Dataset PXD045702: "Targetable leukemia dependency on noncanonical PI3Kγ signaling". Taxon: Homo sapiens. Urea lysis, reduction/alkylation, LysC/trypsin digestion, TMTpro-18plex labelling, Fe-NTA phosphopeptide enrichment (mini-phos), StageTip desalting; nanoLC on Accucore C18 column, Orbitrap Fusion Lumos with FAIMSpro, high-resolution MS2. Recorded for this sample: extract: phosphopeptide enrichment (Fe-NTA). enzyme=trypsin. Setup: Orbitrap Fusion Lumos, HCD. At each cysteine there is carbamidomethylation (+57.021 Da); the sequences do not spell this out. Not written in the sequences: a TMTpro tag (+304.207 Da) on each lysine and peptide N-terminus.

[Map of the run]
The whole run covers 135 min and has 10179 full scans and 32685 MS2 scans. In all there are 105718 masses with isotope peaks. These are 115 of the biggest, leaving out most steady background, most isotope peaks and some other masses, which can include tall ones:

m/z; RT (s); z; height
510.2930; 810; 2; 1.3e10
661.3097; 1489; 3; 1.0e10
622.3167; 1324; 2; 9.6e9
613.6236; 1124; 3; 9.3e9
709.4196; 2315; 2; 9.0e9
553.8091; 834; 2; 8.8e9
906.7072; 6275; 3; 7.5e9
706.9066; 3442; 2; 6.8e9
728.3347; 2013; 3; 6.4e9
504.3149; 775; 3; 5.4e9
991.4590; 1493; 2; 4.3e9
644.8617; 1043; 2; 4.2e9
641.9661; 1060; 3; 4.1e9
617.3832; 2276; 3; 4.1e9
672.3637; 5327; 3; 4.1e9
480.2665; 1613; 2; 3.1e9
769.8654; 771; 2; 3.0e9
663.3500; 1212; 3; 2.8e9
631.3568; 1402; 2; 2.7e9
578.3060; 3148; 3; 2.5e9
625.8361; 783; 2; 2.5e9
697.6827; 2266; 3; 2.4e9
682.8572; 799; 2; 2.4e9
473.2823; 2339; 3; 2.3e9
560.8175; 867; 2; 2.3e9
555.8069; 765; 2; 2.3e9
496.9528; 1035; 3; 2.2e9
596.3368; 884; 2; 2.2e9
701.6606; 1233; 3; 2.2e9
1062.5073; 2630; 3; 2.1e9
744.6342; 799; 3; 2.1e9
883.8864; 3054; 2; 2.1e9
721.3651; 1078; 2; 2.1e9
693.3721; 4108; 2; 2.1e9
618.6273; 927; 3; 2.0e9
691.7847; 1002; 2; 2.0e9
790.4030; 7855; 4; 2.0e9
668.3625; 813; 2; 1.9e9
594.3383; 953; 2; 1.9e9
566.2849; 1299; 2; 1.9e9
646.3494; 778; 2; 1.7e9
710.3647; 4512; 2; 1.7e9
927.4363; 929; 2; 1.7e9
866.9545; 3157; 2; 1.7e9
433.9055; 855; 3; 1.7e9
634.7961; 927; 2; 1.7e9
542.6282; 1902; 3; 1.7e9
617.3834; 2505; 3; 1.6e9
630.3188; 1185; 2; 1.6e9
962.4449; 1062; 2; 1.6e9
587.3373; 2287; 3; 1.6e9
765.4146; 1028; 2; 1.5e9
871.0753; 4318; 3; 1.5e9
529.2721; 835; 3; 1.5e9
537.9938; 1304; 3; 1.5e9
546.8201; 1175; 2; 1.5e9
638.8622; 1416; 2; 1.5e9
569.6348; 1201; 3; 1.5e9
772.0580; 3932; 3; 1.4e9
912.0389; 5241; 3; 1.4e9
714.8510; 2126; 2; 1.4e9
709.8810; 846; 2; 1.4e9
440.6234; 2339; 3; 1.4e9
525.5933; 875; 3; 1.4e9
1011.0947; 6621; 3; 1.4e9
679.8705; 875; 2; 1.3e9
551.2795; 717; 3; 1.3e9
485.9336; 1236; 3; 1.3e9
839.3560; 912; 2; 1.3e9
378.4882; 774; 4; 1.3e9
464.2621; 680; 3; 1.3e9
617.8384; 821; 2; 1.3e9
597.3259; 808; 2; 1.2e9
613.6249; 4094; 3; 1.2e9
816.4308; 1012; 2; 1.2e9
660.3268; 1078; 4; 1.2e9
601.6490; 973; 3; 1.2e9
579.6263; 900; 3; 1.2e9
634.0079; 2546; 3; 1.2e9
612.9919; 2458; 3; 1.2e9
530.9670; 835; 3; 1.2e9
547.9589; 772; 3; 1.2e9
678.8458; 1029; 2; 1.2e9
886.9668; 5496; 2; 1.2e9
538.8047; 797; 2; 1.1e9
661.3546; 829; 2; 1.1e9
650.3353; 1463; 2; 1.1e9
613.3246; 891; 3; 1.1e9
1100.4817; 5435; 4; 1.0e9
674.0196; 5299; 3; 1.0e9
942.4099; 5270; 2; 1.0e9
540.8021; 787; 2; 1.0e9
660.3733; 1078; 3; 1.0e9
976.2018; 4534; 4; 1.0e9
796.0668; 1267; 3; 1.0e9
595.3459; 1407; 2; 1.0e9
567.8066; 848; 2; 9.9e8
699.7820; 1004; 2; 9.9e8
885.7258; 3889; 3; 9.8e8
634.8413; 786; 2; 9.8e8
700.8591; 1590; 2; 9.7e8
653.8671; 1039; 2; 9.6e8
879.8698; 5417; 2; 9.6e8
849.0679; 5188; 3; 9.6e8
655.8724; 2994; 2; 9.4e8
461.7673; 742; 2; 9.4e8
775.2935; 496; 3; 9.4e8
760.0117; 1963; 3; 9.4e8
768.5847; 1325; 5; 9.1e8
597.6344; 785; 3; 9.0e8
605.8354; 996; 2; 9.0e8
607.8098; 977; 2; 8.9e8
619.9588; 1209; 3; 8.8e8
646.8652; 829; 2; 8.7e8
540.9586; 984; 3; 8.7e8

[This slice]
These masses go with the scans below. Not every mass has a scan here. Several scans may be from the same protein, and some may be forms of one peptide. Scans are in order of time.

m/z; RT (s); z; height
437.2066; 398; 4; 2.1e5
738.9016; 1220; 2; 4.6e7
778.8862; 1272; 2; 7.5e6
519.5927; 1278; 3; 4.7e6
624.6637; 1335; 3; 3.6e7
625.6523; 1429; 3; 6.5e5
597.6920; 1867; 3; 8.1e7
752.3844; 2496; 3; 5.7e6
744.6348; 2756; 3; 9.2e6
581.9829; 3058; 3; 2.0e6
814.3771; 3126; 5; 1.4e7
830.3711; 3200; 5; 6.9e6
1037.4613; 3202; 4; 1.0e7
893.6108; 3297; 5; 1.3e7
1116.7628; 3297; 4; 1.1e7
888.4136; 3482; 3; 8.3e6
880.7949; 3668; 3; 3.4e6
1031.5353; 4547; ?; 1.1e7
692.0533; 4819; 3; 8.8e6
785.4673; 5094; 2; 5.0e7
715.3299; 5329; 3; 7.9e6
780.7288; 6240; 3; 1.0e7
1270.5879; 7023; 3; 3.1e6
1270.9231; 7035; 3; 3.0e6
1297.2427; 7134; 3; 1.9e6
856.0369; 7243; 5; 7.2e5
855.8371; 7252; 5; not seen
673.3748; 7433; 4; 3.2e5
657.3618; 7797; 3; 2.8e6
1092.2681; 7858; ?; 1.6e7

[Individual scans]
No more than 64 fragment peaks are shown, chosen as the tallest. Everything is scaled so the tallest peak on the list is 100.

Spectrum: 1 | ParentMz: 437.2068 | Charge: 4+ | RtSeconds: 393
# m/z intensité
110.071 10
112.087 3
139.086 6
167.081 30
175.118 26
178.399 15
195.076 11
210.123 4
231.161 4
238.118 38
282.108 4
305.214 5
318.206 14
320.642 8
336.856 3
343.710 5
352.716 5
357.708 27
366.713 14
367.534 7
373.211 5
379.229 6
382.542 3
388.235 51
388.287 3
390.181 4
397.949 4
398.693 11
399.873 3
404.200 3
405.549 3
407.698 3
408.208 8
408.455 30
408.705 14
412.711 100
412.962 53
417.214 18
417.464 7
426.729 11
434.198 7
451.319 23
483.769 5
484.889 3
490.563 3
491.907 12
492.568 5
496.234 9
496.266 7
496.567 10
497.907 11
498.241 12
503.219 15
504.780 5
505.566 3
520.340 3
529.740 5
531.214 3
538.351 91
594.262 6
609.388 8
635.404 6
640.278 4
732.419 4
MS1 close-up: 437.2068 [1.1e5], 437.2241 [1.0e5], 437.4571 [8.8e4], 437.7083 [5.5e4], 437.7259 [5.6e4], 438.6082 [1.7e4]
Candidate: REFDRHS[Phospho]GSDR
Probability: 95%
Assigned peaks: y1+ +R = 175.118 | y4+ +GSD = 434.198 | b1++ +R = 231.161 | b4++ +EFD = 426.729 | b5++ +R = 504.780 | b5+++ = 336.856 | b6+++ +H = 382.542 | y5-H3PO4+ = 503.219 | y6-H3PO4+ = 640.278 | y6-H3PO4++ = 320.642 | y7-H3PO4++ = 398.693 | y9-H3PO4++ = 529.740 | y10-H3PO4++ = 594.262 | b5-NH3++ = 496.266 | precursor-H3PO4++++ = 412.711 | imm H = 110.071 | imm R-NH3 = 112.087 | intact tag = 305.214 | precursor-H3PO4++++ iso1 = 412.962

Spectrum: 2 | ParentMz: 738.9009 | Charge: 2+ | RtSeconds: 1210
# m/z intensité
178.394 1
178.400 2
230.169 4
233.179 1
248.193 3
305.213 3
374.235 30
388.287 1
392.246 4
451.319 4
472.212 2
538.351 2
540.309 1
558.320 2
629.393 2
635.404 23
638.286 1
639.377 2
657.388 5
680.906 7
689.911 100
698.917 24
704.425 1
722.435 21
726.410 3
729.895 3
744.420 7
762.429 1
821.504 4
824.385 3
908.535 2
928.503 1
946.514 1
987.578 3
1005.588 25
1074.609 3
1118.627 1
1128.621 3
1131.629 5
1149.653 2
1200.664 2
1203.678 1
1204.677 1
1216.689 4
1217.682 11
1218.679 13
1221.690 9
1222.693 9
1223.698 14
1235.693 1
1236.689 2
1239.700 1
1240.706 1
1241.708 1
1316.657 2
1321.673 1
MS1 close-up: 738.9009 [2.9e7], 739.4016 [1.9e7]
Candidate: S[Phospho]PSVSPSK
Probability: 99%
Assigned peaks: y1+ +K = 451.319 | y2+ +S = 538.351 | y3+ +P = 635.404 | y4+ +S = 722.435 | y5+ +V = 821.504 | y6+ +S = 908.535 | y7+ +P = 1005.588 | b1+ +S[Phospho] = 472.212 | y4-H2O+ = 704.425 | y7-H2O+ = 987.578 | b3-H3PO4+ = 558.320 | b3-H2O+ = 638.286 | b4-H3PO4+ = 657.388 | b5-H3PO4+ = 744.420 | b5-H2O+ = 824.385 | b7-H3PO4+ = 928.503 | precursor-H3PO4++ = 689.911 | precursor-H2O++ = 729.895 | intact tag = 305.213

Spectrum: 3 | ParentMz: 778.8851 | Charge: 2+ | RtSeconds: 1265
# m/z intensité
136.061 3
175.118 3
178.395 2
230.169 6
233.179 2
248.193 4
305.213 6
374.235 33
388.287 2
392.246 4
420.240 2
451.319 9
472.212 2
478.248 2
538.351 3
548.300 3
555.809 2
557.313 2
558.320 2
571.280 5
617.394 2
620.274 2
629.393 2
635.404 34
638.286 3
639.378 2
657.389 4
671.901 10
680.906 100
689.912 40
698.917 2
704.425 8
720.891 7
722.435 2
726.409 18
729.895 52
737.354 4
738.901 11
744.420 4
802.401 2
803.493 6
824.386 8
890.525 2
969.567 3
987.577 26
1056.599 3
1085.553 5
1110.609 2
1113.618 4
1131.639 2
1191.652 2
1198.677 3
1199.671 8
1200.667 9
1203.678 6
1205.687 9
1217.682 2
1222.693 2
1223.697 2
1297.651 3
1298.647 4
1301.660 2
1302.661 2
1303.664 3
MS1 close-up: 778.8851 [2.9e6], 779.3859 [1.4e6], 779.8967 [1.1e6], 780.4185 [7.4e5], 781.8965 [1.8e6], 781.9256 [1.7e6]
Compared with scan 2, the neutral mass is about 79.97 Da heavier. The peaks in common include scan 2's b1+, y1+, y2+ and y3+. Shifted by that mass: scan 2's y4+ to 802.401, y7+ to 1085.553.
Candidate: S[Phospho]PSVS[Phospho]PSK
Probability: 99%
Assigned peaks: y1+ +K = 451.319 | y2+ +S = 538.351 | y3+ +P = 635.404 | y4+ +S[Phospho] = 802.401 | y7+ +PSV = 1085.553 | b1+ +S[Phospho] = 472.212 | y3-H2O+ = 617.394 | y4-H3PO4+ = 704.425 | y5-H3PO4+ = 803.493 | y6-H3PO4+ = 890.525 | y7-H3PO4+ = 987.577 | b3-H3PO4+ = 558.320 | b3-H2O+ = 638.286 | b4-H3PO4+ = 657.389 | b4-H2O+ = 737.354 | b5-H3PO4+ = 824.386 | precursor-H3PO4++ = 729.895 | intact tag = 305.213

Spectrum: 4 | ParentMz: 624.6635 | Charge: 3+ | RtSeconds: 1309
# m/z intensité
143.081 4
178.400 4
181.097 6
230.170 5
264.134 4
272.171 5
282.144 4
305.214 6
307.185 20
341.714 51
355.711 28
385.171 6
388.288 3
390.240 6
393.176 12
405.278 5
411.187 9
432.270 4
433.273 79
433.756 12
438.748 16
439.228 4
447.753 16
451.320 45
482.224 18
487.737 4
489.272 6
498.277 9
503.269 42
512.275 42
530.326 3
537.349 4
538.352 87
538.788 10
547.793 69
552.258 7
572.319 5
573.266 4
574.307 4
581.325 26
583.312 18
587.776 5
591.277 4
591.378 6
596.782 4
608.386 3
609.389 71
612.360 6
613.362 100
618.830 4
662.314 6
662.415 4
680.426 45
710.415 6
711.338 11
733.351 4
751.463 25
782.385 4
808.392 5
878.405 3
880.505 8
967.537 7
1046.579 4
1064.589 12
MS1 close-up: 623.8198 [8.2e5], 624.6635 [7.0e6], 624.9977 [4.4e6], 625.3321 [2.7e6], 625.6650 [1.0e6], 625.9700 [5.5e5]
Candidate: QPT[Phospho]PPSEAAASK
Probability: 99%
Assigned peaks: y1+ +K = 451.320 | y2+ +S = 538.352 | y3+ +A = 609.389 | y4+ +A = 680.426 | y5+ +A = 751.463 | y6+ +E = 880.505 | y7+ +S = 967.537 | y8+ +P = 1064.589 | y9++ +P = 581.325 | b1+ +Q = 433.273 | b2+ +P = 530.326 | b3+ +T[Phospho] = 711.338 | b4+ +P = 808.392 | y3-H2O+ = 591.378 | y4-H2O+ = 662.415 | y8-H2O+ = 1046.579 | y9-H2O++ = 572.319 | b3-H3PO4+ = 613.362 | b4-H3PO4+ = 710.415 | a1+ = 405.278 | internal AA = 143.081 | internal PPS-H2O = 264.134 | internal PPS = 282.144 | internal PSEA = 385.171 | internal PPSE = 411.187 | internal PPSEA = 482.224 | intact tag = 305.214

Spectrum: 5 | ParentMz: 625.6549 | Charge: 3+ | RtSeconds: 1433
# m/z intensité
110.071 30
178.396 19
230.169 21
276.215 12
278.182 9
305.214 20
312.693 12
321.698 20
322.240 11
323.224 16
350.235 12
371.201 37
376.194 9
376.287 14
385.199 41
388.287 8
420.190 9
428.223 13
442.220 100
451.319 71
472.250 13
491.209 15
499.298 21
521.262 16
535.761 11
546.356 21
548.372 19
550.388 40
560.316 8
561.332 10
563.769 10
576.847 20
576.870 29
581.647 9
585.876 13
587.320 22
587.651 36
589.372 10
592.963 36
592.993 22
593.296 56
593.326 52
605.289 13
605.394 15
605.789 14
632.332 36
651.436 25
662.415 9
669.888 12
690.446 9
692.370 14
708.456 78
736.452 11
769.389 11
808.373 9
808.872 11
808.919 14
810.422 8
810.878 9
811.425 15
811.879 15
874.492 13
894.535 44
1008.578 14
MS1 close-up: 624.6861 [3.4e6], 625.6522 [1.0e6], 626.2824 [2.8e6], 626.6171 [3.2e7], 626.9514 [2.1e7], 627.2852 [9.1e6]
Candidate: GGSGS[Phospho]HNWGTVK
Probability: 75%
Alternatives: GGS[Phospho]GSHNWGTVK [25%]
The doubt is over which residue is modified.
Assigned peaks, taking the likeliest candidate: y1+ +K = 451.319 | y2+ +V = 550.388 | y3+ +T = 651.436 | y4+ +G = 708.456 | y5+ +W = 894.535 | y6+ +N = 1008.578 | b7++ = 491.209 | y4-H2O+ = 690.446 | b5-H3PO4+ = 632.332 | b6-H3PO4+ = 769.389 | b6-H3PO4++ = 385.199 | b7-H3PO4++ = 442.220 | b9-H3PO4++ = 563.769 | precursor-H3PO4+++ = 592.993 | imm H = 110.071 | intact tag = 305.214

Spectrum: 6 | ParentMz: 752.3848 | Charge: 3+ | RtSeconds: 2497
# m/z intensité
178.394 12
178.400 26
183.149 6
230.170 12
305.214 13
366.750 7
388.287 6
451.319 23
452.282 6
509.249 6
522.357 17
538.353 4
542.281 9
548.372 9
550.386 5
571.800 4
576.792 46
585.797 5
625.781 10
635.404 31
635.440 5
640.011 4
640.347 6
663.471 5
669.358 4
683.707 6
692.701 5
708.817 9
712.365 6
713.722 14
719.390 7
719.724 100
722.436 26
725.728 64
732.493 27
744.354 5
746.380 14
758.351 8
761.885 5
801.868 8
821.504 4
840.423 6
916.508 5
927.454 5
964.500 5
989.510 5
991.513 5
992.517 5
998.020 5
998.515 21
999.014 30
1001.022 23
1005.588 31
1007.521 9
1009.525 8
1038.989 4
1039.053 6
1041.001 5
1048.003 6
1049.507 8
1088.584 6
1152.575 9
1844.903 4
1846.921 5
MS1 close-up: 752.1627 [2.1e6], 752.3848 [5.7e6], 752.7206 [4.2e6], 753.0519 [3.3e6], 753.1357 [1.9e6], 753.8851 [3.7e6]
Relative to scan 3, the neutral mass is about 698.38 Da heavier. Recurring here: that scan's y1+, y2+ and y3+.
Candidate: FMEQSRS[Phospho]PSVSPSK
Probability: 99%
Assigned peaks: y1+ +K = 451.319 | y2+ +S = 538.353 | y3+ +P = 635.404 | y4+ +S = 722.436 | y5+ +V = 821.504 | y7+ +PS = 1005.588 | b1+ +F = 452.282 | b3+ +ME = 712.365 | b4+ +Q = 840.423 | b5+ +S = 927.454 | b6++ +R = 542.281 | b7++ +S[Phospho] = 625.781 | b7-H3PO4+ = 1152.575 | b7-H3PO4++ = 576.792 | b9-H2O++ = 708.817 | b10-H2O++ = 758.351 | b11-H3PO4++ = 761.885 | b11-H2O++ = 801.868 | precursor-H3PO4+++ = 719.724 | precursor-H2O+++ = 746.380 | intact tag = 305.214

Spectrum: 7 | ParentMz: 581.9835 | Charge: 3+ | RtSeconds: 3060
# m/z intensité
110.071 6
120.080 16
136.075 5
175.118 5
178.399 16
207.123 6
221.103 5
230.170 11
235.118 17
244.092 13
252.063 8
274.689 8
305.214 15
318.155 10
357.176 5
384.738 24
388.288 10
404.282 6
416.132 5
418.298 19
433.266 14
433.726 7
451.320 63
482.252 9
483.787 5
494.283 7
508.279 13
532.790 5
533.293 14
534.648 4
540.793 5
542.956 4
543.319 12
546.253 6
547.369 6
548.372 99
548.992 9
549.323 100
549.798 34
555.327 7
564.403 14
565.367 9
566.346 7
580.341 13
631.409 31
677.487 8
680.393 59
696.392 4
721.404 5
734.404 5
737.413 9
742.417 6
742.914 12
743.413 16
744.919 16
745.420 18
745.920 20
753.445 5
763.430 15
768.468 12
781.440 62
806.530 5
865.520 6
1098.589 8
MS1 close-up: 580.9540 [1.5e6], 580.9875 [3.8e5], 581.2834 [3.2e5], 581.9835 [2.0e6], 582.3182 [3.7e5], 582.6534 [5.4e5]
Candidate: LFDTPHT[Phospho]PK
Probability: 99%
Assigned peaks: y1+ +K = 451.320 | y2+ +P = 548.372 | y2++ = 274.689 | y4++ +HT[Phospho] = 433.726 | y5++ +P = 482.252 | b1+ +L = 418.298 | b2+ +F = 565.367 | b3+ +D = 680.393 | b4+ +T = 781.440 | b6++ +PH = 508.279 | y3-H3PO4+ = 631.409 | y4-H3PO4+ = 768.468 | y4-H3PO4++ = 384.738 | y5-H3PO4+ = 865.520 | y5-H3PO4++ = 433.266 | y6-H3PO4++ = 483.787 | b4-H2O+ = 763.430 | b7-H3PO4+ = 1098.589 | b7-H3PO4++ = 549.798 | a4+ = 753.445 | precursor-H3PO4+++ = 549.323 | internal PH-CO = 207.123 | internal PH = 235.118 | internal PHT[Phospho] = 416.132 | imm H = 110.071 | imm F = 120.080 | intact tag = 305.214

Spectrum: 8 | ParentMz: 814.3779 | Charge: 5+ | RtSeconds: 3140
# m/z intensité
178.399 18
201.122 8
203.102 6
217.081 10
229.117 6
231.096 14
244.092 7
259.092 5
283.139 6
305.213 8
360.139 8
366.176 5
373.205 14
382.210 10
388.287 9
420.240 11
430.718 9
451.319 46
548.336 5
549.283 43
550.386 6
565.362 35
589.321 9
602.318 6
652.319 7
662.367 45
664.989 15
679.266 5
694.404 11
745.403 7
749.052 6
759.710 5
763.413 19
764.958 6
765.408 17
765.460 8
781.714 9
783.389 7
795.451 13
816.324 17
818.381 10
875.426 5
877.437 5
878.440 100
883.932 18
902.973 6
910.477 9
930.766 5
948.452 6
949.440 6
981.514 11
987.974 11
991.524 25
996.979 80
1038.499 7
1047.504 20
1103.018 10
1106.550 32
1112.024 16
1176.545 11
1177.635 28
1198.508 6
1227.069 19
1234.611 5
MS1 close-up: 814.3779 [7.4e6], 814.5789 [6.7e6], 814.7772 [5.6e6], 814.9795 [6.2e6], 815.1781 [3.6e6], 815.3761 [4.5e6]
Candidate: DELTDLDQS[Phospho]NVTEETPEGEEHHPVADTENK isolated at M+1
Probability: 95%
Assigned peaks: y1+ +K = 451.319 | y2+ +N = 565.362 | y3+ +E = 694.404 | y4+ +T = 795.451 | y5+ +D = 910.477 | y6+ +A = 981.514 | y8+ +PV = 1177.635 | y8++ = 589.321 | y13++ = 883.932 | y14++ +E = 948.452 | y15++ +P = 996.979 | y15+++ = 664.989 | y16++ +T = 1047.504 | y17++ +E = 1112.024 | y18++ +E = 1176.545 | y19++ +T = 1227.069 | y19+++ = 818.381 | b1+ +D = 420.240 | b2+ +E = 549.283 | b3+ +L = 662.367 | b4+ +T = 763.413 | b5+ +D = 878.440 | b6+ +L = 991.524 | b7+ +D = 1106.550 | b8+ +Q = 1234.611 | y2-NH3+ = 548.336 | y13-NH3++ = 875.426 | y15-H2O++ = 987.974 | y16-H2O++ = 1038.499 | y17-H2O++ = 1103.018 | b4-H2O+ = 745.403 | internal VT = 201.122 | internal TE-CO = 203.102 | internal TD = 217.081 | internal DL = 229.117 | internal TE = 231.096 | internal DQ = 244.092 | internal EE = 259.092 | internal TEE = 360.139 | internal PEGEEH = 679.266 | intact tag = 305.213

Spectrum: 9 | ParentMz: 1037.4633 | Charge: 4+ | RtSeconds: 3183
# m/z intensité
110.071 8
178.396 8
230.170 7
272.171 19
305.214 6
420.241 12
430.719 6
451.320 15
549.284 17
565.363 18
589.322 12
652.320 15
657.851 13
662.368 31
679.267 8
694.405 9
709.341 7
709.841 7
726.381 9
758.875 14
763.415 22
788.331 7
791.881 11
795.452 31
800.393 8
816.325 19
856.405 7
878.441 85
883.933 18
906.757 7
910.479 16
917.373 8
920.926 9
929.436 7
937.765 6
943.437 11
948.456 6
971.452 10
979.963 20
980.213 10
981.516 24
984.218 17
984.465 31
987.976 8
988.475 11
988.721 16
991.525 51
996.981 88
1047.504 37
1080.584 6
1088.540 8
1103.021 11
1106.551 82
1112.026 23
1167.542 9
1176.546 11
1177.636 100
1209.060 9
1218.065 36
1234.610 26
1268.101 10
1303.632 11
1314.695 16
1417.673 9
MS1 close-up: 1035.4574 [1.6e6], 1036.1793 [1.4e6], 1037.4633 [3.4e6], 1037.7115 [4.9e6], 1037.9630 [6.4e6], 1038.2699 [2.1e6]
Candidate: DELTDLDQS[Phospho]NVTEET[Phospho]PEGEEHHPVADTENK
Probability: 55%
Alternatives: DELTDLDQS[Phospho]NVT[Phospho]EETPEGEEHHPVADTENK [45%]
The doubt is over which residue is modified.
Assigned peaks, taking the likeliest candidate: y1+ +K = 451.320 | y2+ +N = 565.363 | y3+ +E = 694.405 | y4+ +T = 795.452 | y5+ +D = 910.479 | y6+ +A = 981.516 | y7+ +V = 1080.584 | y8+ +P = 1177.636 | y8++ = 589.322 | y9+ +H = 1314.695 | y9++ = 657.851 | y10++ +H = 726.381 | y13++ +GEE = 883.933 | y14++ +E = 948.456 | y15++ +P = 996.981 | b1+ +D = 420.241 | b2+ +E = 549.284 | b3+ +L = 662.368 | b4+ +T = 763.415 | b5+ +D = 878.441 | b6+ +L = 991.525 | b7+ +D = 1106.551 | b8+ +Q = 1234.610 | y15-H2O++ = 987.976 | y15-NH3++ = 988.475 | y17-H3PO4++ = 1103.021 | y18-H3PO4++ = 1167.542 | y19-H3PO4++ = 1218.065 | b7-H2O+ = 1088.540 | b9-H3PO4+ = 1303.632 | b10-H3PO4+ = 1417.673 | internal PEGEEH = 679.267 | imm H = 110.071 | intact tag = 305.214

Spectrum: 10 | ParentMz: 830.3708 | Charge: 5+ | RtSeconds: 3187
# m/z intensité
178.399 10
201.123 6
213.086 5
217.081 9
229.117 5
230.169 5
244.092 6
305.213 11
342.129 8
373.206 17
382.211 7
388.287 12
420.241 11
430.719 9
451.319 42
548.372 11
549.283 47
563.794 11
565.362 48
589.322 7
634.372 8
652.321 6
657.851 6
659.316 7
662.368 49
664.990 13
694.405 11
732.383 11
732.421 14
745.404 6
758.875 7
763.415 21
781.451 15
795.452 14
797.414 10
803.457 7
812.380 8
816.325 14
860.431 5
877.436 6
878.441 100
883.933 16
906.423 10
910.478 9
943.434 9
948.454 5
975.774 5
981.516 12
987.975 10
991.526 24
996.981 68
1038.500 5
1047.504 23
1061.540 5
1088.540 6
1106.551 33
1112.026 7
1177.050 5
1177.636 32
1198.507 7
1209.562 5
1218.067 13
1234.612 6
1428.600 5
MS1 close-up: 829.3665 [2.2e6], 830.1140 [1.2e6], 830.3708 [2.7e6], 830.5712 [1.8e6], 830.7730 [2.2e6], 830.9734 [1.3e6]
Candidate: DELTDLDQS[Phospho]NVT[Phospho]EETPEGEEHHPVADTENK isolated at M+1
Probability: 65%
Alternatives: DELTDLDQS[Phospho]NVTEET[Phospho]PEGEEHHPVADTENK isolated at M+1 [30%]
The doubt is over which residue is modified.
Assigned peaks, taking the likeliest candidate: y1+ +K = 451.319 | y2+ +N = 565.362 | y3+ +E = 694.405 | y4+ +T = 795.452 | y5+ +D = 910.478 | y6+ +A = 981.516 | y8+ +PV = 1177.636 | y8++ = 589.322 | y9++ +H = 657.851 | y13++ = 883.933 | y14++ +E = 948.454 | y15++ +P = 996.981 | y15+++ = 664.990 | y16++ +T = 1047.504 | y17++ +E = 1112.026 | b1+ +D = 420.241 | b2+ +E = 549.283 | b3+ +L = 662.368 | b4+ +T = 763.415 | b5+ +D = 878.441 | b6+ +L = 991.526 | b7+ +D = 1106.551 | b8+ +Q = 1234.612 | y15-H2O++ = 987.975 | y16-H2O++ = 1038.500 | y19-H3PO4++ = 1218.067 | b4-H2O+ = 745.404 | b5-H2O+ = 860.431 | b7-H2O+ = 1088.540 | a3+ = 634.372 | internal DL-CO = 201.123 | internal TD = 217.081 | internal DL = 229.117 | internal DQ = 244.092 | intact tag = 305.213

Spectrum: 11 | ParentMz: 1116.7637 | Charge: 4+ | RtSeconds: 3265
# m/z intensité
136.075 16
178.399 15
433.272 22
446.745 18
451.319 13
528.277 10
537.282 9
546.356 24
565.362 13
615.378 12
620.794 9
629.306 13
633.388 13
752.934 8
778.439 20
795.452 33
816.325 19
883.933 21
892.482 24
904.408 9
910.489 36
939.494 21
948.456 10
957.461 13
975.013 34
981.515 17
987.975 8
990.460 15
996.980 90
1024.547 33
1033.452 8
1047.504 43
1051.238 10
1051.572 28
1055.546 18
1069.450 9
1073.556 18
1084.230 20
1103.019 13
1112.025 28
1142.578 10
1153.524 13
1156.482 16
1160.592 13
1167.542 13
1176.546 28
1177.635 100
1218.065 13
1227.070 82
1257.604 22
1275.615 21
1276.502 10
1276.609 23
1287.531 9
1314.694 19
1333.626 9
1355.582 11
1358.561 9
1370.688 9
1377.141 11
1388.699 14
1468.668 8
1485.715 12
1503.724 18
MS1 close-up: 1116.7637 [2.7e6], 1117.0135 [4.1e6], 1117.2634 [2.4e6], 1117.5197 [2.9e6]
Candidate: QIS[Phospho]YNYSDLDQSNVTEETPEGEEHHPVADTENK
Probability: 99%
Assigned peaks: y1+ +K = 451.319 | y2+ +N = 565.362 | y4+ +TE = 795.452 | y6+ +AD = 981.515 | y8+ +PV = 1177.635 | y9+ +H = 1314.694 | y13++ = 883.933 | y14++ +E = 948.456 | y15++ +P = 996.980 | y16++ +T = 1047.504 | y17++ +E = 1112.025 | y18++ +E = 1176.546 | y19++ +T = 1227.070 | y20++ +V = 1276.609 | y21++ +N = 1333.626 | y22++ +S = 1377.141 | b1+ +Q = 433.272 | b2+ +I = 546.356 | b5+ +S[Phospho]YN = 990.460 | b6+ +Y = 1153.524 | b8+ +SD = 1355.582 | b9+ +L = 1468.668 | y15-H2O++ = 987.975 | y17-H2O++ = 1103.019 | y18-H2O++ = 1167.542 | y19-H2O++ = 1218.065 | b3-H3PO4+ = 615.378 | b4-H3PO4+ = 778.439 | b5-H3PO4+ = 892.482 | b6-H3PO4+ = 1055.546 | b7-H3PO4+ = 1142.578 | b8-H3PO4+ = 1257.604 | b9-H3PO4+ = 1370.688 | b10-H3PO4+ = 1485.715 | imm Y = 136.075

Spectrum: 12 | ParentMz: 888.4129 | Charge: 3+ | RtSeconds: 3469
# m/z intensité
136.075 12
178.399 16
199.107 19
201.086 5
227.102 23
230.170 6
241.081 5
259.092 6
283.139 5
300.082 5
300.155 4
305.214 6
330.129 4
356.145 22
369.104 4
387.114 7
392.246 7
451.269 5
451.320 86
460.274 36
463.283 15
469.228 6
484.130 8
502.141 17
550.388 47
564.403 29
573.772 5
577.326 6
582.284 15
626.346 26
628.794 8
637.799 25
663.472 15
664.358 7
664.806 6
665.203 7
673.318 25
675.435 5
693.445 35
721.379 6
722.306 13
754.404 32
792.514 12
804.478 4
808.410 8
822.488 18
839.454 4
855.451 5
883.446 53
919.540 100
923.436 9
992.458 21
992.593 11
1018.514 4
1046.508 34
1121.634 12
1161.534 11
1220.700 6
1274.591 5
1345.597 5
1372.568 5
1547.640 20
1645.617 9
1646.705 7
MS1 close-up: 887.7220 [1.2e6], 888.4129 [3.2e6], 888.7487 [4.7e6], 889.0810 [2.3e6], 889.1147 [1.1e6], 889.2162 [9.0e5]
Candidate: SAYQEYDS[Phospho]DSDVPEELK
Probability: 70%
Alternatives: SAYQEYDSDS[Phospho]DVPEELK [25%]
The doubt is over which residue is modified.
Assigned peaks, taking the likeliest candidate: y1+ +K = 451.320 | y2+ +L = 564.403 | y3+ +E = 693.445 | y4+ +E = 822.488 | y5+ +P = 919.540 | y5++ = 460.274 | b1+ +S = 392.246 | b2+ +A = 463.283 | b3+ +Y = 626.346 | b4+ +Q = 754.404 | b5+ +E = 883.446 | b6+ +Y = 1046.508 | b7+ +D = 1161.534 | b11+ = 1645.617 | y3-H2O+ = 675.435 | y4-H2O+ = 804.478 | y5-H2O++ = 451.269 | b11-H3PO4+ = 1547.640 | b12-H3PO4+ = 1646.705 | a5+ = 855.451 | a6+ = 1018.514 | internal PE-CO = 199.107 | internal PE = 227.102 | internal EE-H2O = 241.081 | internal EE = 259.092 | internal PEE = 356.145 | internal PEEL = 469.228 | imm Y = 136.075 | intact tag = 305.214

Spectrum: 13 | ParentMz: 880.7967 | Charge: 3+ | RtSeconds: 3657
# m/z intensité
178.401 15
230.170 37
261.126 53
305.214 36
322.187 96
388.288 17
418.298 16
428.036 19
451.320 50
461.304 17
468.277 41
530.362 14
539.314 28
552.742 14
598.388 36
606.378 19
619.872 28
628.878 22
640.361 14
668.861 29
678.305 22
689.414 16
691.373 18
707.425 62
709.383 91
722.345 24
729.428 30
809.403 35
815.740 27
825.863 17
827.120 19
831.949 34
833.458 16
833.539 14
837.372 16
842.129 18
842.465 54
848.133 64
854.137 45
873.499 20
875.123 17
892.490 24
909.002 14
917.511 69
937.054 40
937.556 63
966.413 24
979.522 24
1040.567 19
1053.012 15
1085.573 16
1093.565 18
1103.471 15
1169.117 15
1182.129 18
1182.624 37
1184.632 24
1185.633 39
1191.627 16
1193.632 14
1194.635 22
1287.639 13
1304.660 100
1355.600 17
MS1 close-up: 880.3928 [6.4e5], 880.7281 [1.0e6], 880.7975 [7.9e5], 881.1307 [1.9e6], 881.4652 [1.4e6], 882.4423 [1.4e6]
Candidate: YATS[Phospho]PKPNNSYMFK
Probability: 99%
Assigned peaks: y1+ +K = 451.320 | y2+ +F = 598.388 | y3+ +M = 729.428 | y4+ +Y = 892.490 | y5+ +S = 979.522 | y6+ +N = 1093.565 | y8+ +PN = 1304.660 | y10++ +PK = 917.511 | b1+ +Y = 468.277 | b2+ +A = 539.314 | b3+ +T = 640.361 | b6++ +S[Phospho]PK = 668.861 | y8-NH3+ = 1287.639 | y10-NH3++ = 909.002 | b4-H3PO4+ = 709.383 | b6-H3PO4++ = 619.872 | precursor-H3PO4+++ = 848.133 | precursor-NH3+++ = 875.123 | intact tag = 305.214

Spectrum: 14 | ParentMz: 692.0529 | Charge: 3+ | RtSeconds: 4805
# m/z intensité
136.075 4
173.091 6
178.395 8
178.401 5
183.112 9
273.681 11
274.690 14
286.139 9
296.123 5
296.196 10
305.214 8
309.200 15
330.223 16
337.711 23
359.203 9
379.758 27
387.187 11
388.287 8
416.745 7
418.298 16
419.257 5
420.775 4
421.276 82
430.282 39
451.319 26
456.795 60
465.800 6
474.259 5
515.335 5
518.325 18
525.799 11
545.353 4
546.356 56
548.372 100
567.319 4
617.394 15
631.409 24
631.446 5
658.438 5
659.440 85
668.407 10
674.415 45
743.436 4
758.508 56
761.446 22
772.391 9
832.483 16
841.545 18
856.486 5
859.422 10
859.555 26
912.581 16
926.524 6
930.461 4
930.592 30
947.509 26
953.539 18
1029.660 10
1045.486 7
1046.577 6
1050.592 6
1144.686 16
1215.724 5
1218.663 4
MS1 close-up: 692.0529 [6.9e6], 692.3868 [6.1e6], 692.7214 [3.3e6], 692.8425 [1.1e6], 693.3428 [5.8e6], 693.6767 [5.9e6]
Candidate: IQIVTAVDASGS[Phospho]PK
Probability: 99%
Assigned peaks: y1+ +K = 451.319 | y2+ +P = 548.372 | y2++ = 274.690 | y4+ +GS[Phospho] = 772.391 | y5+ +S = 859.422 | y6+ +A = 930.461 | y7+ +D = 1045.486 | b1+ +I = 418.298 | b2+ +Q = 546.356 | b3+ +I = 659.440 | b4+ +V = 758.508 | b5+ +T = 859.555 | b6+ +A = 930.592 | b7+ +V = 1029.660 | b8+ +D = 1144.686 | b9+ +A = 1215.724 | y3-H3PO4+ = 617.394 | y3-H3PO4++ = 309.200 | y4-H3PO4+ = 674.415 | y4-H3PO4++ = 337.711 | y5-H3PO4+ = 761.446 | y6-H3PO4+ = 832.483 | y6-H3PO4++ = 416.745 | y7-H3PO4+ = 947.509 | y7-H3PO4++ = 474.259 | y8-H3PO4+ = 1046.577 | y10-H3PO4+ = 1218.663 | b5-H2O+ = 841.545 | b6-H2O+ = 912.581 | a3+ = 631.446 | internal TA = 173.091 | internal AVD = 286.139 | internal TAVD = 387.187 | intact tag = 305.214

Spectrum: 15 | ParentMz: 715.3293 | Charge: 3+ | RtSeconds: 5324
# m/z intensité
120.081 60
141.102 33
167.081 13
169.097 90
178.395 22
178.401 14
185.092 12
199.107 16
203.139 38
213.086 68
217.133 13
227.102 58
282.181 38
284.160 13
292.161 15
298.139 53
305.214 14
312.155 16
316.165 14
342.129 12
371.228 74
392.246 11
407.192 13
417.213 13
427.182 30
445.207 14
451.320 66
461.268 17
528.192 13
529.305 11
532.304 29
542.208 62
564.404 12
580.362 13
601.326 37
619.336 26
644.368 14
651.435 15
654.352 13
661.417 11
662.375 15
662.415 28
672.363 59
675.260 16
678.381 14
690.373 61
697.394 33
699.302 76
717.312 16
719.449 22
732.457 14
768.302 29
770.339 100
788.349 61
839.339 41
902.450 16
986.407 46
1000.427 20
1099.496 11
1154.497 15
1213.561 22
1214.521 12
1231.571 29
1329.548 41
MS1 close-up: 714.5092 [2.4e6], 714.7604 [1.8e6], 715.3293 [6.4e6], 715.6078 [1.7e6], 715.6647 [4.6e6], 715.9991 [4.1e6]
Candidate: SS[Phospho]ASAPDVDDPEAFPALA
Probability: 98%
Assigned peaks: y2+ +LA = 203.139 | y4+ +PA = 371.228 | b1+ +S = 392.246 | b4+ +S[Phospho]AS = 717.312 | b5+ +A = 788.349 | b7+ +PD = 1000.427 | b8+ +V = 1099.496 | b9+ +D = 1214.521 | b10+ +D = 1329.548 | b2-H3PO4+ = 461.268 | b3-H3PO4+ = 532.304 | b4-H3PO4+ = 619.336 | b4-H2O+ = 699.302 | b5-H3PO4+ = 690.373 | b5-H2O+ = 770.339 | b7-H3PO4+ = 902.450 | b10-H3PO4+ = 1231.571 | internal PAL = 282.181 | internal PEA = 298.139 | internal PDV = 312.155 | internal AFP = 316.165 | internal DPE = 342.129 | internal PDVD = 427.182 | internal PEAF = 445.207 | internal PDVDD = 542.208 | imm F = 120.081 | intact tag = 305.214

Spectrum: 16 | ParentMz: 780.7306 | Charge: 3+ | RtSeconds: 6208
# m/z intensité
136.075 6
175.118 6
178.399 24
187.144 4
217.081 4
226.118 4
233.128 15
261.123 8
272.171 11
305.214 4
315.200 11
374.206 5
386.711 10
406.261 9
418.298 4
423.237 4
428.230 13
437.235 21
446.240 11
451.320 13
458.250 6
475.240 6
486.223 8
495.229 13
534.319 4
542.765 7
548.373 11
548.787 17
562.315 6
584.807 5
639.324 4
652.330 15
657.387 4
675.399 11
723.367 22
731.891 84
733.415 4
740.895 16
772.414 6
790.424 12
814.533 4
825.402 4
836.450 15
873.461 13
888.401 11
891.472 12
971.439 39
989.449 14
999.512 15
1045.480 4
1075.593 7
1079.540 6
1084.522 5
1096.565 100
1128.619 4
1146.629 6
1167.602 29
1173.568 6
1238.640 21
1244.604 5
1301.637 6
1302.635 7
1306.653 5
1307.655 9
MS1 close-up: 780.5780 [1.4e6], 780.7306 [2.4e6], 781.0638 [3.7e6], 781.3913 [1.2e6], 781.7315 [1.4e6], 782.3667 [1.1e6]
Candidate: TS[Phospho]SLDTLAAPYLAGHWPR
Probability: 60%
Alternatives: TSS[Phospho]LDTLAAPYLAGHWPR [35%]
The doubt is over which residue is modified.
Assigned peaks, taking the likeliest candidate: y1+ +R = 175.118 | y2+ +P = 272.171 | y3+ +W = 458.250 | y5+ +GH = 652.330 | y6+ +A = 723.367 | y7+ +L = 836.450 | y8+ +Y = 999.512 | y9+ +P = 1096.565 | y9++ = 548.787 | y10+ +A = 1167.602 | y11+ +A = 1238.640 | b1+ +T = 406.261 | b5+ = 888.401 | b6+ +T = 989.449 | b8+ +LA = 1173.568 | b9+ +A = 1244.604 | y9-NH3+ = 1079.540 | b3-H3PO4+ = 562.315 | b4-H3PO4+ = 675.399 | b5-H3PO4+ = 790.424 | b6-H3PO4+ = 891.472 | b6-H2O+ = 971.439 | b7-H2O+ = 1084.522 | b8-H3PO4+ = 1075.593 | b9-H3PO4+ = 1146.629 | internal DT = 217.081 | internal PY-CO = 233.128 | internal PY = 261.123 | internal PYL = 374.206 | internal PYLAGH = 639.324 | imm Y = 136.075 | intact tag = 305.214

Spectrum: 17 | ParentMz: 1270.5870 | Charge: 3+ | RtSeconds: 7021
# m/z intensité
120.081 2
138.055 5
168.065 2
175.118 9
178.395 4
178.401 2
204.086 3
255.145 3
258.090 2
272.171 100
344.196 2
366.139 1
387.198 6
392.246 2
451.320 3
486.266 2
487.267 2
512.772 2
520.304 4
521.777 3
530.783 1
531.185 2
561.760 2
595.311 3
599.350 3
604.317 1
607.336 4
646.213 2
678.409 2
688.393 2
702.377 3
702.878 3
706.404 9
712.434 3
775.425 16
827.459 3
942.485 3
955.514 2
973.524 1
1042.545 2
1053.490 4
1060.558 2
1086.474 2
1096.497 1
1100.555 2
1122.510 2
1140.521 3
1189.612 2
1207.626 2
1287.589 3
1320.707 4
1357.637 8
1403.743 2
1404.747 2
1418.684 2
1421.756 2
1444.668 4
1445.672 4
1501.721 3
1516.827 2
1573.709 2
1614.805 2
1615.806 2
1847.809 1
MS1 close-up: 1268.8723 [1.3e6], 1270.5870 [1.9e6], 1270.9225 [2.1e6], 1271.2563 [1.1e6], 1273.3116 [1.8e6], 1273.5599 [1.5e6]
Candidate: SQSVS[Phospho]PTSFLTISNEGSEESPCSADDLLVDPR isolated at M+1
Probability: 95%
Assigned peaks: y1+ +R = 175.118 | y2+ +P = 272.171 | y3+ +D = 387.198 | y4+ +V = 486.266 | y5+ +L = 599.350 | y6+ +L = 712.434 | y7+ +D = 827.459 | y8+ +D = 942.485 | y10+ +SA = 1100.555 | y12+ +PC = 1357.637 | y13+ +S = 1444.668 | y14+ +E = 1573.709 | b1+ +S = 392.246 | b2+ +Q = 520.304 | b3+ +S = 607.336 | b4+ +V = 706.404 | b10+ = 1418.684 | y2-NH3+ = 255.145 | b4-H2O+ = 688.393 | b5-H3PO4+ = 775.425 | b7-H3PO4+ = 973.524 | b7-H2O+ = 1053.490 | b8-H3PO4+ = 1060.558 | b8-H2O+ = 1140.521 | b9-H3PO4+ = 1207.626 | b9-H2O+ = 1287.589 | b10-H3PO4+ = 1320.707 | b11-H3PO4+ = 1421.756 | b11-H2O+ = 1501.721 | b12-H2O+ = 1614.805 | a4+ = 678.409 | internal PC = 258.090 | internal PCSAD = 531.185 | internal PCSADD = 646.213 | imm F = 120.081 | y13+ iso1 = 1445.672 | b12-H2O+ iso1 = 1615.806

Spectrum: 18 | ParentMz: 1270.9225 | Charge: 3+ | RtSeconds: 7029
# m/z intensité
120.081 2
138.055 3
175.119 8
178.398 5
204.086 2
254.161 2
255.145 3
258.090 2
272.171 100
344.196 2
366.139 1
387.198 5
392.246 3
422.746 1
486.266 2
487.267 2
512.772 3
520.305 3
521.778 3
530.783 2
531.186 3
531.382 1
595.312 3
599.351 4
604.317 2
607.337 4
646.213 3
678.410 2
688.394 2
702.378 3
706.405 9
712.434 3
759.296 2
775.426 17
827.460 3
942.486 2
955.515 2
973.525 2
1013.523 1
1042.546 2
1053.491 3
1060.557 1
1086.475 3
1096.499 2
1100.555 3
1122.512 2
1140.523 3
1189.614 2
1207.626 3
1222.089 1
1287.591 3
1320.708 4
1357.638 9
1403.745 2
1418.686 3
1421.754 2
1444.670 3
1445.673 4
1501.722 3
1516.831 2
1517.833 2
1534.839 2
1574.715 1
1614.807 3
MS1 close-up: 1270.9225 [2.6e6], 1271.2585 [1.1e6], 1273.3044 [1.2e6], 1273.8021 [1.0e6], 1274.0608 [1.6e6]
Candidate: SQSVS[Phospho]PTSFLTISNEGSEESPCSADDLLVDPR isolated at M+2
Probability: 99%
Assigned peaks: y1+ +R = 175.119 | y2+ +P = 272.171 | y3+ +D = 387.198 | y4+ +V = 486.266 | y5+ +L = 599.351 | y6+ +L = 712.434 | y7+ +D = 827.460 | y8+ +D = 942.486 | y9+ +A = 1013.523 | y10+ +S = 1100.555 | y12+ +PC = 1357.638 | y13+ +S = 1444.670 | b1+ +S = 392.246 | b2+ +Q = 520.305 | b3+ +S = 607.337 | b4+ +V = 706.405 | b10+ = 1418.686 | y2-H2O+ = 254.161 | y2-NH3+ = 255.145 | b4-H2O+ = 688.394 | b5-H3PO4+ = 775.426 | b7-H3PO4+ = 973.525 | b7-H2O+ = 1053.491 | b8-H3PO4+ = 1060.557 | b8-H2O+ = 1140.523 | b9-H3PO4+ = 1207.626 | b9-H2O+ = 1287.591 | b10-H3PO4+ = 1320.708 | b11-H3PO4+ = 1421.754 | b11-H2O+ = 1501.722 | b12-H3PO4+ = 1534.839 | b12-H2O+ = 1614.807 | a4+ = 678.410 | internal PC = 258.090 | internal PCSAD = 531.186 | internal PCSADD = 646.213 | imm F = 120.081 | y13+ iso1 = 1445.673

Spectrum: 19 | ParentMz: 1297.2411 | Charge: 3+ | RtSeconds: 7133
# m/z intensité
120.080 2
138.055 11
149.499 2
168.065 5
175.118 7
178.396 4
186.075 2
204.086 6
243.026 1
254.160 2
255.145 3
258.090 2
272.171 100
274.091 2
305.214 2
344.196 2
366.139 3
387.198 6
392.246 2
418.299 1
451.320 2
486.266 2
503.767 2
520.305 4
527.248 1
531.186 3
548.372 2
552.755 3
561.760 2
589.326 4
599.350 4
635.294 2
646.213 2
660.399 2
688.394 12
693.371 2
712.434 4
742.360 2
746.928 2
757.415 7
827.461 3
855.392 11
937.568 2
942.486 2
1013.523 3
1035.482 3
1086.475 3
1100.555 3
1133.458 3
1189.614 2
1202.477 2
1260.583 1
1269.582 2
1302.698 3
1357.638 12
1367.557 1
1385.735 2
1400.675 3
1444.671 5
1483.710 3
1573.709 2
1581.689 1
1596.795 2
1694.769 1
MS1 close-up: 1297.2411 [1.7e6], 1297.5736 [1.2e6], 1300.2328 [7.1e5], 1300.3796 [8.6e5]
Candidate: SQS[Phospho]VS[Phospho]PTSFLTISNEGSEESPCSADDLLVDPR isolated at M+1
Probability: 90%
Alternatives: SQS[Phospho]VS[Phospho]PTSFLTISN[Deamidated]EGSEESPCSADDLLVDPR [5%]
Either deamidation, or the instrument picked a heavier isotope.
Assigned peaks, taking the likeliest candidate: y1+ +R = 175.118 | y2+ +P = 272.171 | y3+ +D = 387.198 | y4+ +V = 486.266 | y5+ +L = 599.350 | y6+ +L = 712.434 | y7+ +D = 827.461 | y8+ +D = 942.486 | y9+ +A = 1013.523 | y10+ +S = 1100.555 | y11+ +C = 1260.583 | y12+ +P = 1357.638 | y13+ +S = 1444.671 | y14+ +E = 1573.709 | b1+ +S = 392.246 | b2+ +Q = 520.305 | y2-H2O+ = 254.160 | y2-NH3+ = 255.145 | b3-H3PO4+ = 589.326 | b4-H3PO4+ = 688.394 | b5-H3PO4+ = 855.392 | b7-H2O+ = 1133.458 | b9-H2O+ = 1367.557 | b10-H3PO4+ = 1400.675 | b11-H2O+ = 1581.689 | b12-H2O+ = 1694.769 | internal PC = 258.090 | internal PCSAD = 531.186 | internal PCSADD = 646.213 | imm F = 120.080 | intact tag = 305.214

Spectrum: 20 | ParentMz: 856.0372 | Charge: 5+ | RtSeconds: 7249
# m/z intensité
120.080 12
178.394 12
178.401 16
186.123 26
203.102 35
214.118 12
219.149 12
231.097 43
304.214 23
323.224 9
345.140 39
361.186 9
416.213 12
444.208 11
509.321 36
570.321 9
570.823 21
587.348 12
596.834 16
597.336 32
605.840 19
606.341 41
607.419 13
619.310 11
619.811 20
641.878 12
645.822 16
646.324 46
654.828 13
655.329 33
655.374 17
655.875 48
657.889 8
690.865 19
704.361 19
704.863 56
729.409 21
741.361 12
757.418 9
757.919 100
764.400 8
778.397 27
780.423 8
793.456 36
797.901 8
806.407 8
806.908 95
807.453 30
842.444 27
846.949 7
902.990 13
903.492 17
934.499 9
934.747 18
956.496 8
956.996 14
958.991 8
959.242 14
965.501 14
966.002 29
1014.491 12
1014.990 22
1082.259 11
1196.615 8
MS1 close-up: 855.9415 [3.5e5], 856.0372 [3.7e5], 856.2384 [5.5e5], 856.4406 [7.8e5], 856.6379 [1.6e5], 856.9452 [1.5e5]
Candidate: no peptide assigned

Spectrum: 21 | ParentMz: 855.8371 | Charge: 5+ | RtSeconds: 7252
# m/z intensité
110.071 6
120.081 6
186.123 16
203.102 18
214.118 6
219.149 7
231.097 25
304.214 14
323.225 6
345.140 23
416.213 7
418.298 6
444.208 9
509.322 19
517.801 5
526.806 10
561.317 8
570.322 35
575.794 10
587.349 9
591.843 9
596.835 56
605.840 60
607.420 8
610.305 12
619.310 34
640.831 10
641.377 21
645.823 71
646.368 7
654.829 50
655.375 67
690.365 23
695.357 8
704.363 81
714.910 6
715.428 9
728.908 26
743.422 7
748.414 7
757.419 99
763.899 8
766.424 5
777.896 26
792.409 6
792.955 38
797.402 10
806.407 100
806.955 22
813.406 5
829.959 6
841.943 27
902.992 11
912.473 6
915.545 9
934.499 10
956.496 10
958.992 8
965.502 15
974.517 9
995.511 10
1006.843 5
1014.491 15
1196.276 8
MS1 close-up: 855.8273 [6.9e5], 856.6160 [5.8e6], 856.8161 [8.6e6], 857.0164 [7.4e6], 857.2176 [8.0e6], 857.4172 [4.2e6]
Candidate: TENVFVDEPLIHATTYIPLMDNADSS[Phospho]PVVDKR
Probability: 40%
Alternatives: TENVFVDEPLIHATTYIPLMDNADS[Phospho]SPVVDKR [15%]
The doubt is over which residue is modified.
Assigned peaks, taking the likeliest candidate: y2+ +KR = 607.420 | y2++ = 304.214 | y6++ = 509.322 | y15++ = 1014.491 | b4+ = 748.414 | y8-H3PO4++ = 587.349 | y15-H3PO4++ = 965.502 | imm H = 110.071 | imm F = 120.081

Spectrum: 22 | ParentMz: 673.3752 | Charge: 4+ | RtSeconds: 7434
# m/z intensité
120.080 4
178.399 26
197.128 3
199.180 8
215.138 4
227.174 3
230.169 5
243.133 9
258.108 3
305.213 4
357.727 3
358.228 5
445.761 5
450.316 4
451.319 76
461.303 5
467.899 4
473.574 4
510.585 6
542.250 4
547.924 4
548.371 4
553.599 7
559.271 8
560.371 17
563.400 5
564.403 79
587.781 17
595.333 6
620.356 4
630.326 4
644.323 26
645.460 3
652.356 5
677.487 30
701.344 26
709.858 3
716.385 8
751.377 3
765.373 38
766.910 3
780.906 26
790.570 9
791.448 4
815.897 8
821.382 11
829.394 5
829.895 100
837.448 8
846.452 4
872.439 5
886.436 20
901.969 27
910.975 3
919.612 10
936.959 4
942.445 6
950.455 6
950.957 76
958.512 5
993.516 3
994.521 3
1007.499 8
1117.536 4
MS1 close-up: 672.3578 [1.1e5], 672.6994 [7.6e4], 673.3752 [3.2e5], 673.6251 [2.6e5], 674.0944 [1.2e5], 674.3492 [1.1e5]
Candidate: FRNS[Phospho]VEGLNQEIEIIIK
Probability: 99%
Assigned peaks: y1+ +K = 451.319 | y2+ +I = 564.403 | y3+ +I = 677.487 | y4+ +I = 790.570 | y5+ +E = 919.612 | b6+ = 1117.536 | b6++ = 559.271 | b7++ +G = 587.781 | b8++ +L = 644.323 | b9++ +N = 701.344 | b10++ +Q = 765.373 | b11++ +E = 829.895 | b12++ +I = 886.436 | b13++ +E = 950.957 | b14++ +I = 1007.499 | b4-H3PO4+ = 791.448 | b5-H3PO4++ = 445.761 | b8-H3PO4++ = 595.333 | b9-H3PO4++ = 652.356 | b10-H3PO4++ = 716.385 | b11-H3PO4++ = 780.906 | b11-NH3++ = 821.382 | b12-H3PO4++ = 837.448 | b13-H3PO4++ = 901.969 | b13-NH3++ = 942.445 | b14-H3PO4++ = 958.512 | internal II-CO = 199.180 | internal EI-CO = 215.138 | internal II = 227.174 | internal EI = 243.133 | internal QE = 258.108 | imm F = 120.080 | intact tag = 305.213

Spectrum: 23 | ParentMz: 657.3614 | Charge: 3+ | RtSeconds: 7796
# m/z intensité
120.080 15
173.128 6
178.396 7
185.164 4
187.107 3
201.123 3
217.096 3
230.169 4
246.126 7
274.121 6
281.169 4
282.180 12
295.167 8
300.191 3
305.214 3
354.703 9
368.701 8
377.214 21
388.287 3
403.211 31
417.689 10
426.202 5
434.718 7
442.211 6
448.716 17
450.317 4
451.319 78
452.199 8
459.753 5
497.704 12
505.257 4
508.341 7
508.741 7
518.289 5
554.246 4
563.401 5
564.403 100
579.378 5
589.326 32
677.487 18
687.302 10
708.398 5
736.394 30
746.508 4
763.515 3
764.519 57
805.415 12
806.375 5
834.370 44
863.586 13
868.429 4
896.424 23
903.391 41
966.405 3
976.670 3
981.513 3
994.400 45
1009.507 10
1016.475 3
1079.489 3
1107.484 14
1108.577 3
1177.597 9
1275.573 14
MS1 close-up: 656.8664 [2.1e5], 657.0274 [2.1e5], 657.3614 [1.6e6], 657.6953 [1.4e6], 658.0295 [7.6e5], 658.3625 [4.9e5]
Candidate: SGS[Phospho]AFCLVSILK
Probability: 50%
Alternatives: S[Phospho]GSAFCLVSILK [45%]
The doubt is over which residue is modified.
Assigned peaks, taking the likeliest candidate: y1+ +K = 451.319 | y2+ +L = 564.403 | y3+ +I = 677.487 | y4+ +S = 764.519 | y5+ +V = 863.586 | y6+ +L = 976.670 | b4+ = 687.302 | b5+ +F = 834.370 | b6+ +C = 994.400 | b7+ +L = 1107.484 | y4-H2O+ = 746.508 | b3-H3PO4+ = 518.289 | b4-H3PO4+ = 589.326 | b5-H3PO4+ = 736.394 | b6-H3PO4+ = 896.424 | b7-H3PO4+ = 1009.507 | b8-H3PO4+ = 1108.577 | b9-H2O+ = 1275.573 | a5+ = 806.375 | a6+ = 966.405 | a7+ = 1079.489 | internal SI-CO = 173.128 | internal VS = 187.107 | internal SI = 201.123 | internal CL-CO = 246.126 | internal CL = 274.121 | internal LVS-H2O = 282.180 | internal LVS = 300.191 | imm F = 120.080 | intact tag = 305.214

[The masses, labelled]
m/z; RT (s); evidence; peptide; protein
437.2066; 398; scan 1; REFDRHS[Phospho]GSDR; SERBP1
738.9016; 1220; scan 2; S[Phospho]PSVSPSK; VPS50
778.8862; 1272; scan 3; S[Phospho]PSVS[Phospho]PSK; VPS50
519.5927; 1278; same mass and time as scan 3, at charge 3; S[Phospho]PSVS[Phospho]PSK; VPS50
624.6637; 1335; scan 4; QPT[Phospho]PPSEAAASK; KTN1
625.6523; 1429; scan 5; GGSGS[Phospho]HNWGTVK (site uncertain); SERBP1
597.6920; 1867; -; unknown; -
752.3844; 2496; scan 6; FMEQSRS[Phospho]PSVSPSK; VPS50
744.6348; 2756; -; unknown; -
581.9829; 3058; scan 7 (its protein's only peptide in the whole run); LFDTPHT[Phospho]PK; WEE1 (rests on one peptide)
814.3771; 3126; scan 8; DELTDLDQS[Phospho]NVTEETPEGEEHHPVADTENK isolated at M+1; a variant or close relative of SERBP1
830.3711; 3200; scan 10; DELTDLDQS[Phospho]NVT[Phospho]EETPEGEEHHPVADTENK isolated at M+1 (site uncertain); a variant or close relative of SERBP1
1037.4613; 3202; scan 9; DELTDLDQS[Phospho]NVTEET[Phospho]PEGEEHHPVADTENK (site uncertain); a variant or close relative of SERBP1
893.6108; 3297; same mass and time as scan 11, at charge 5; QIS[Phospho]YNYSDLDQSNVTEETPEGEEHHPVADTENK; SERBP1
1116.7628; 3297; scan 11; QIS[Phospho]YNYSDLDQSNVTEETPEGEEHHPVADTENK; SERBP1
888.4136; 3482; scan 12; SAYQEYDS[Phospho]DSDVPEELK (site uncertain); VPS50
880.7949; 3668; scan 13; YATS[Phospho]PKPNNSYMFK; FAM117B
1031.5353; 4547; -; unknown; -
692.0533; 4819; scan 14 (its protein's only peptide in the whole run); IQIVTAVDASGS[Phospho]PK; NR2C2 (rests on one peptide)
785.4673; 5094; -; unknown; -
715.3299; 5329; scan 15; SS[Phospho]ASAPDVDDPEAFPALA; SERBP1
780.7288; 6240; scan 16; TS[Phospho]SLDTLAAPYLAGHWPR (site uncertain); FAM117B
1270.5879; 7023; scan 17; SQSVS[Phospho]PTSFLTISNEGSEESPCSADDLLVDPR isolated at M+1; FAM117B
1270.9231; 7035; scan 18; SQSVS[Phospho]PTSFLTISNEGSEESPCSADDLLVDPR isolated at M+2; FAM117B
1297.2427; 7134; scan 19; SQS[Phospho]VS[Phospho]PTSFLTISNEGSEESPCSADDLLVDPR isolated at M+1; FAM117B
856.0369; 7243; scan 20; unknown; -
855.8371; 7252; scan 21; TENVFVDEPLIHATTYIPLMDNADSS[Phospho]PVVDKR (only a guess); KTN1, if the peptide is right
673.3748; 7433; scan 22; FRNS[Phospho]VEGLNQEIEIIIK; FAM117B
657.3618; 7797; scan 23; SGS[Phospho]AFCLVSILK (site uncertain); FAM117B
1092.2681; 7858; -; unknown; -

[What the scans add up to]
- Scans 1, 5, 8, 9, 10, 11 and 15: 5 peptides of SERPINE1 mRNA-binding protein 1 (SERBP1, Q8NC51) or of its close relatives.
- Scans 2, 3, 6 and 12: 3 peptides of Syndetin (VPS50, Q96JG6). These scans cover residues 488-501 and 552-568 of its 964 residues.
- Scans 13, 16, 17, 18, 19, 22 and 23: 5 peptides of Protein FAM117B (FAM117B, Q6P1L5). These scans cover residues 218-235, 342-358, 410-441, 454-467 and 508-519 of its 589 residues.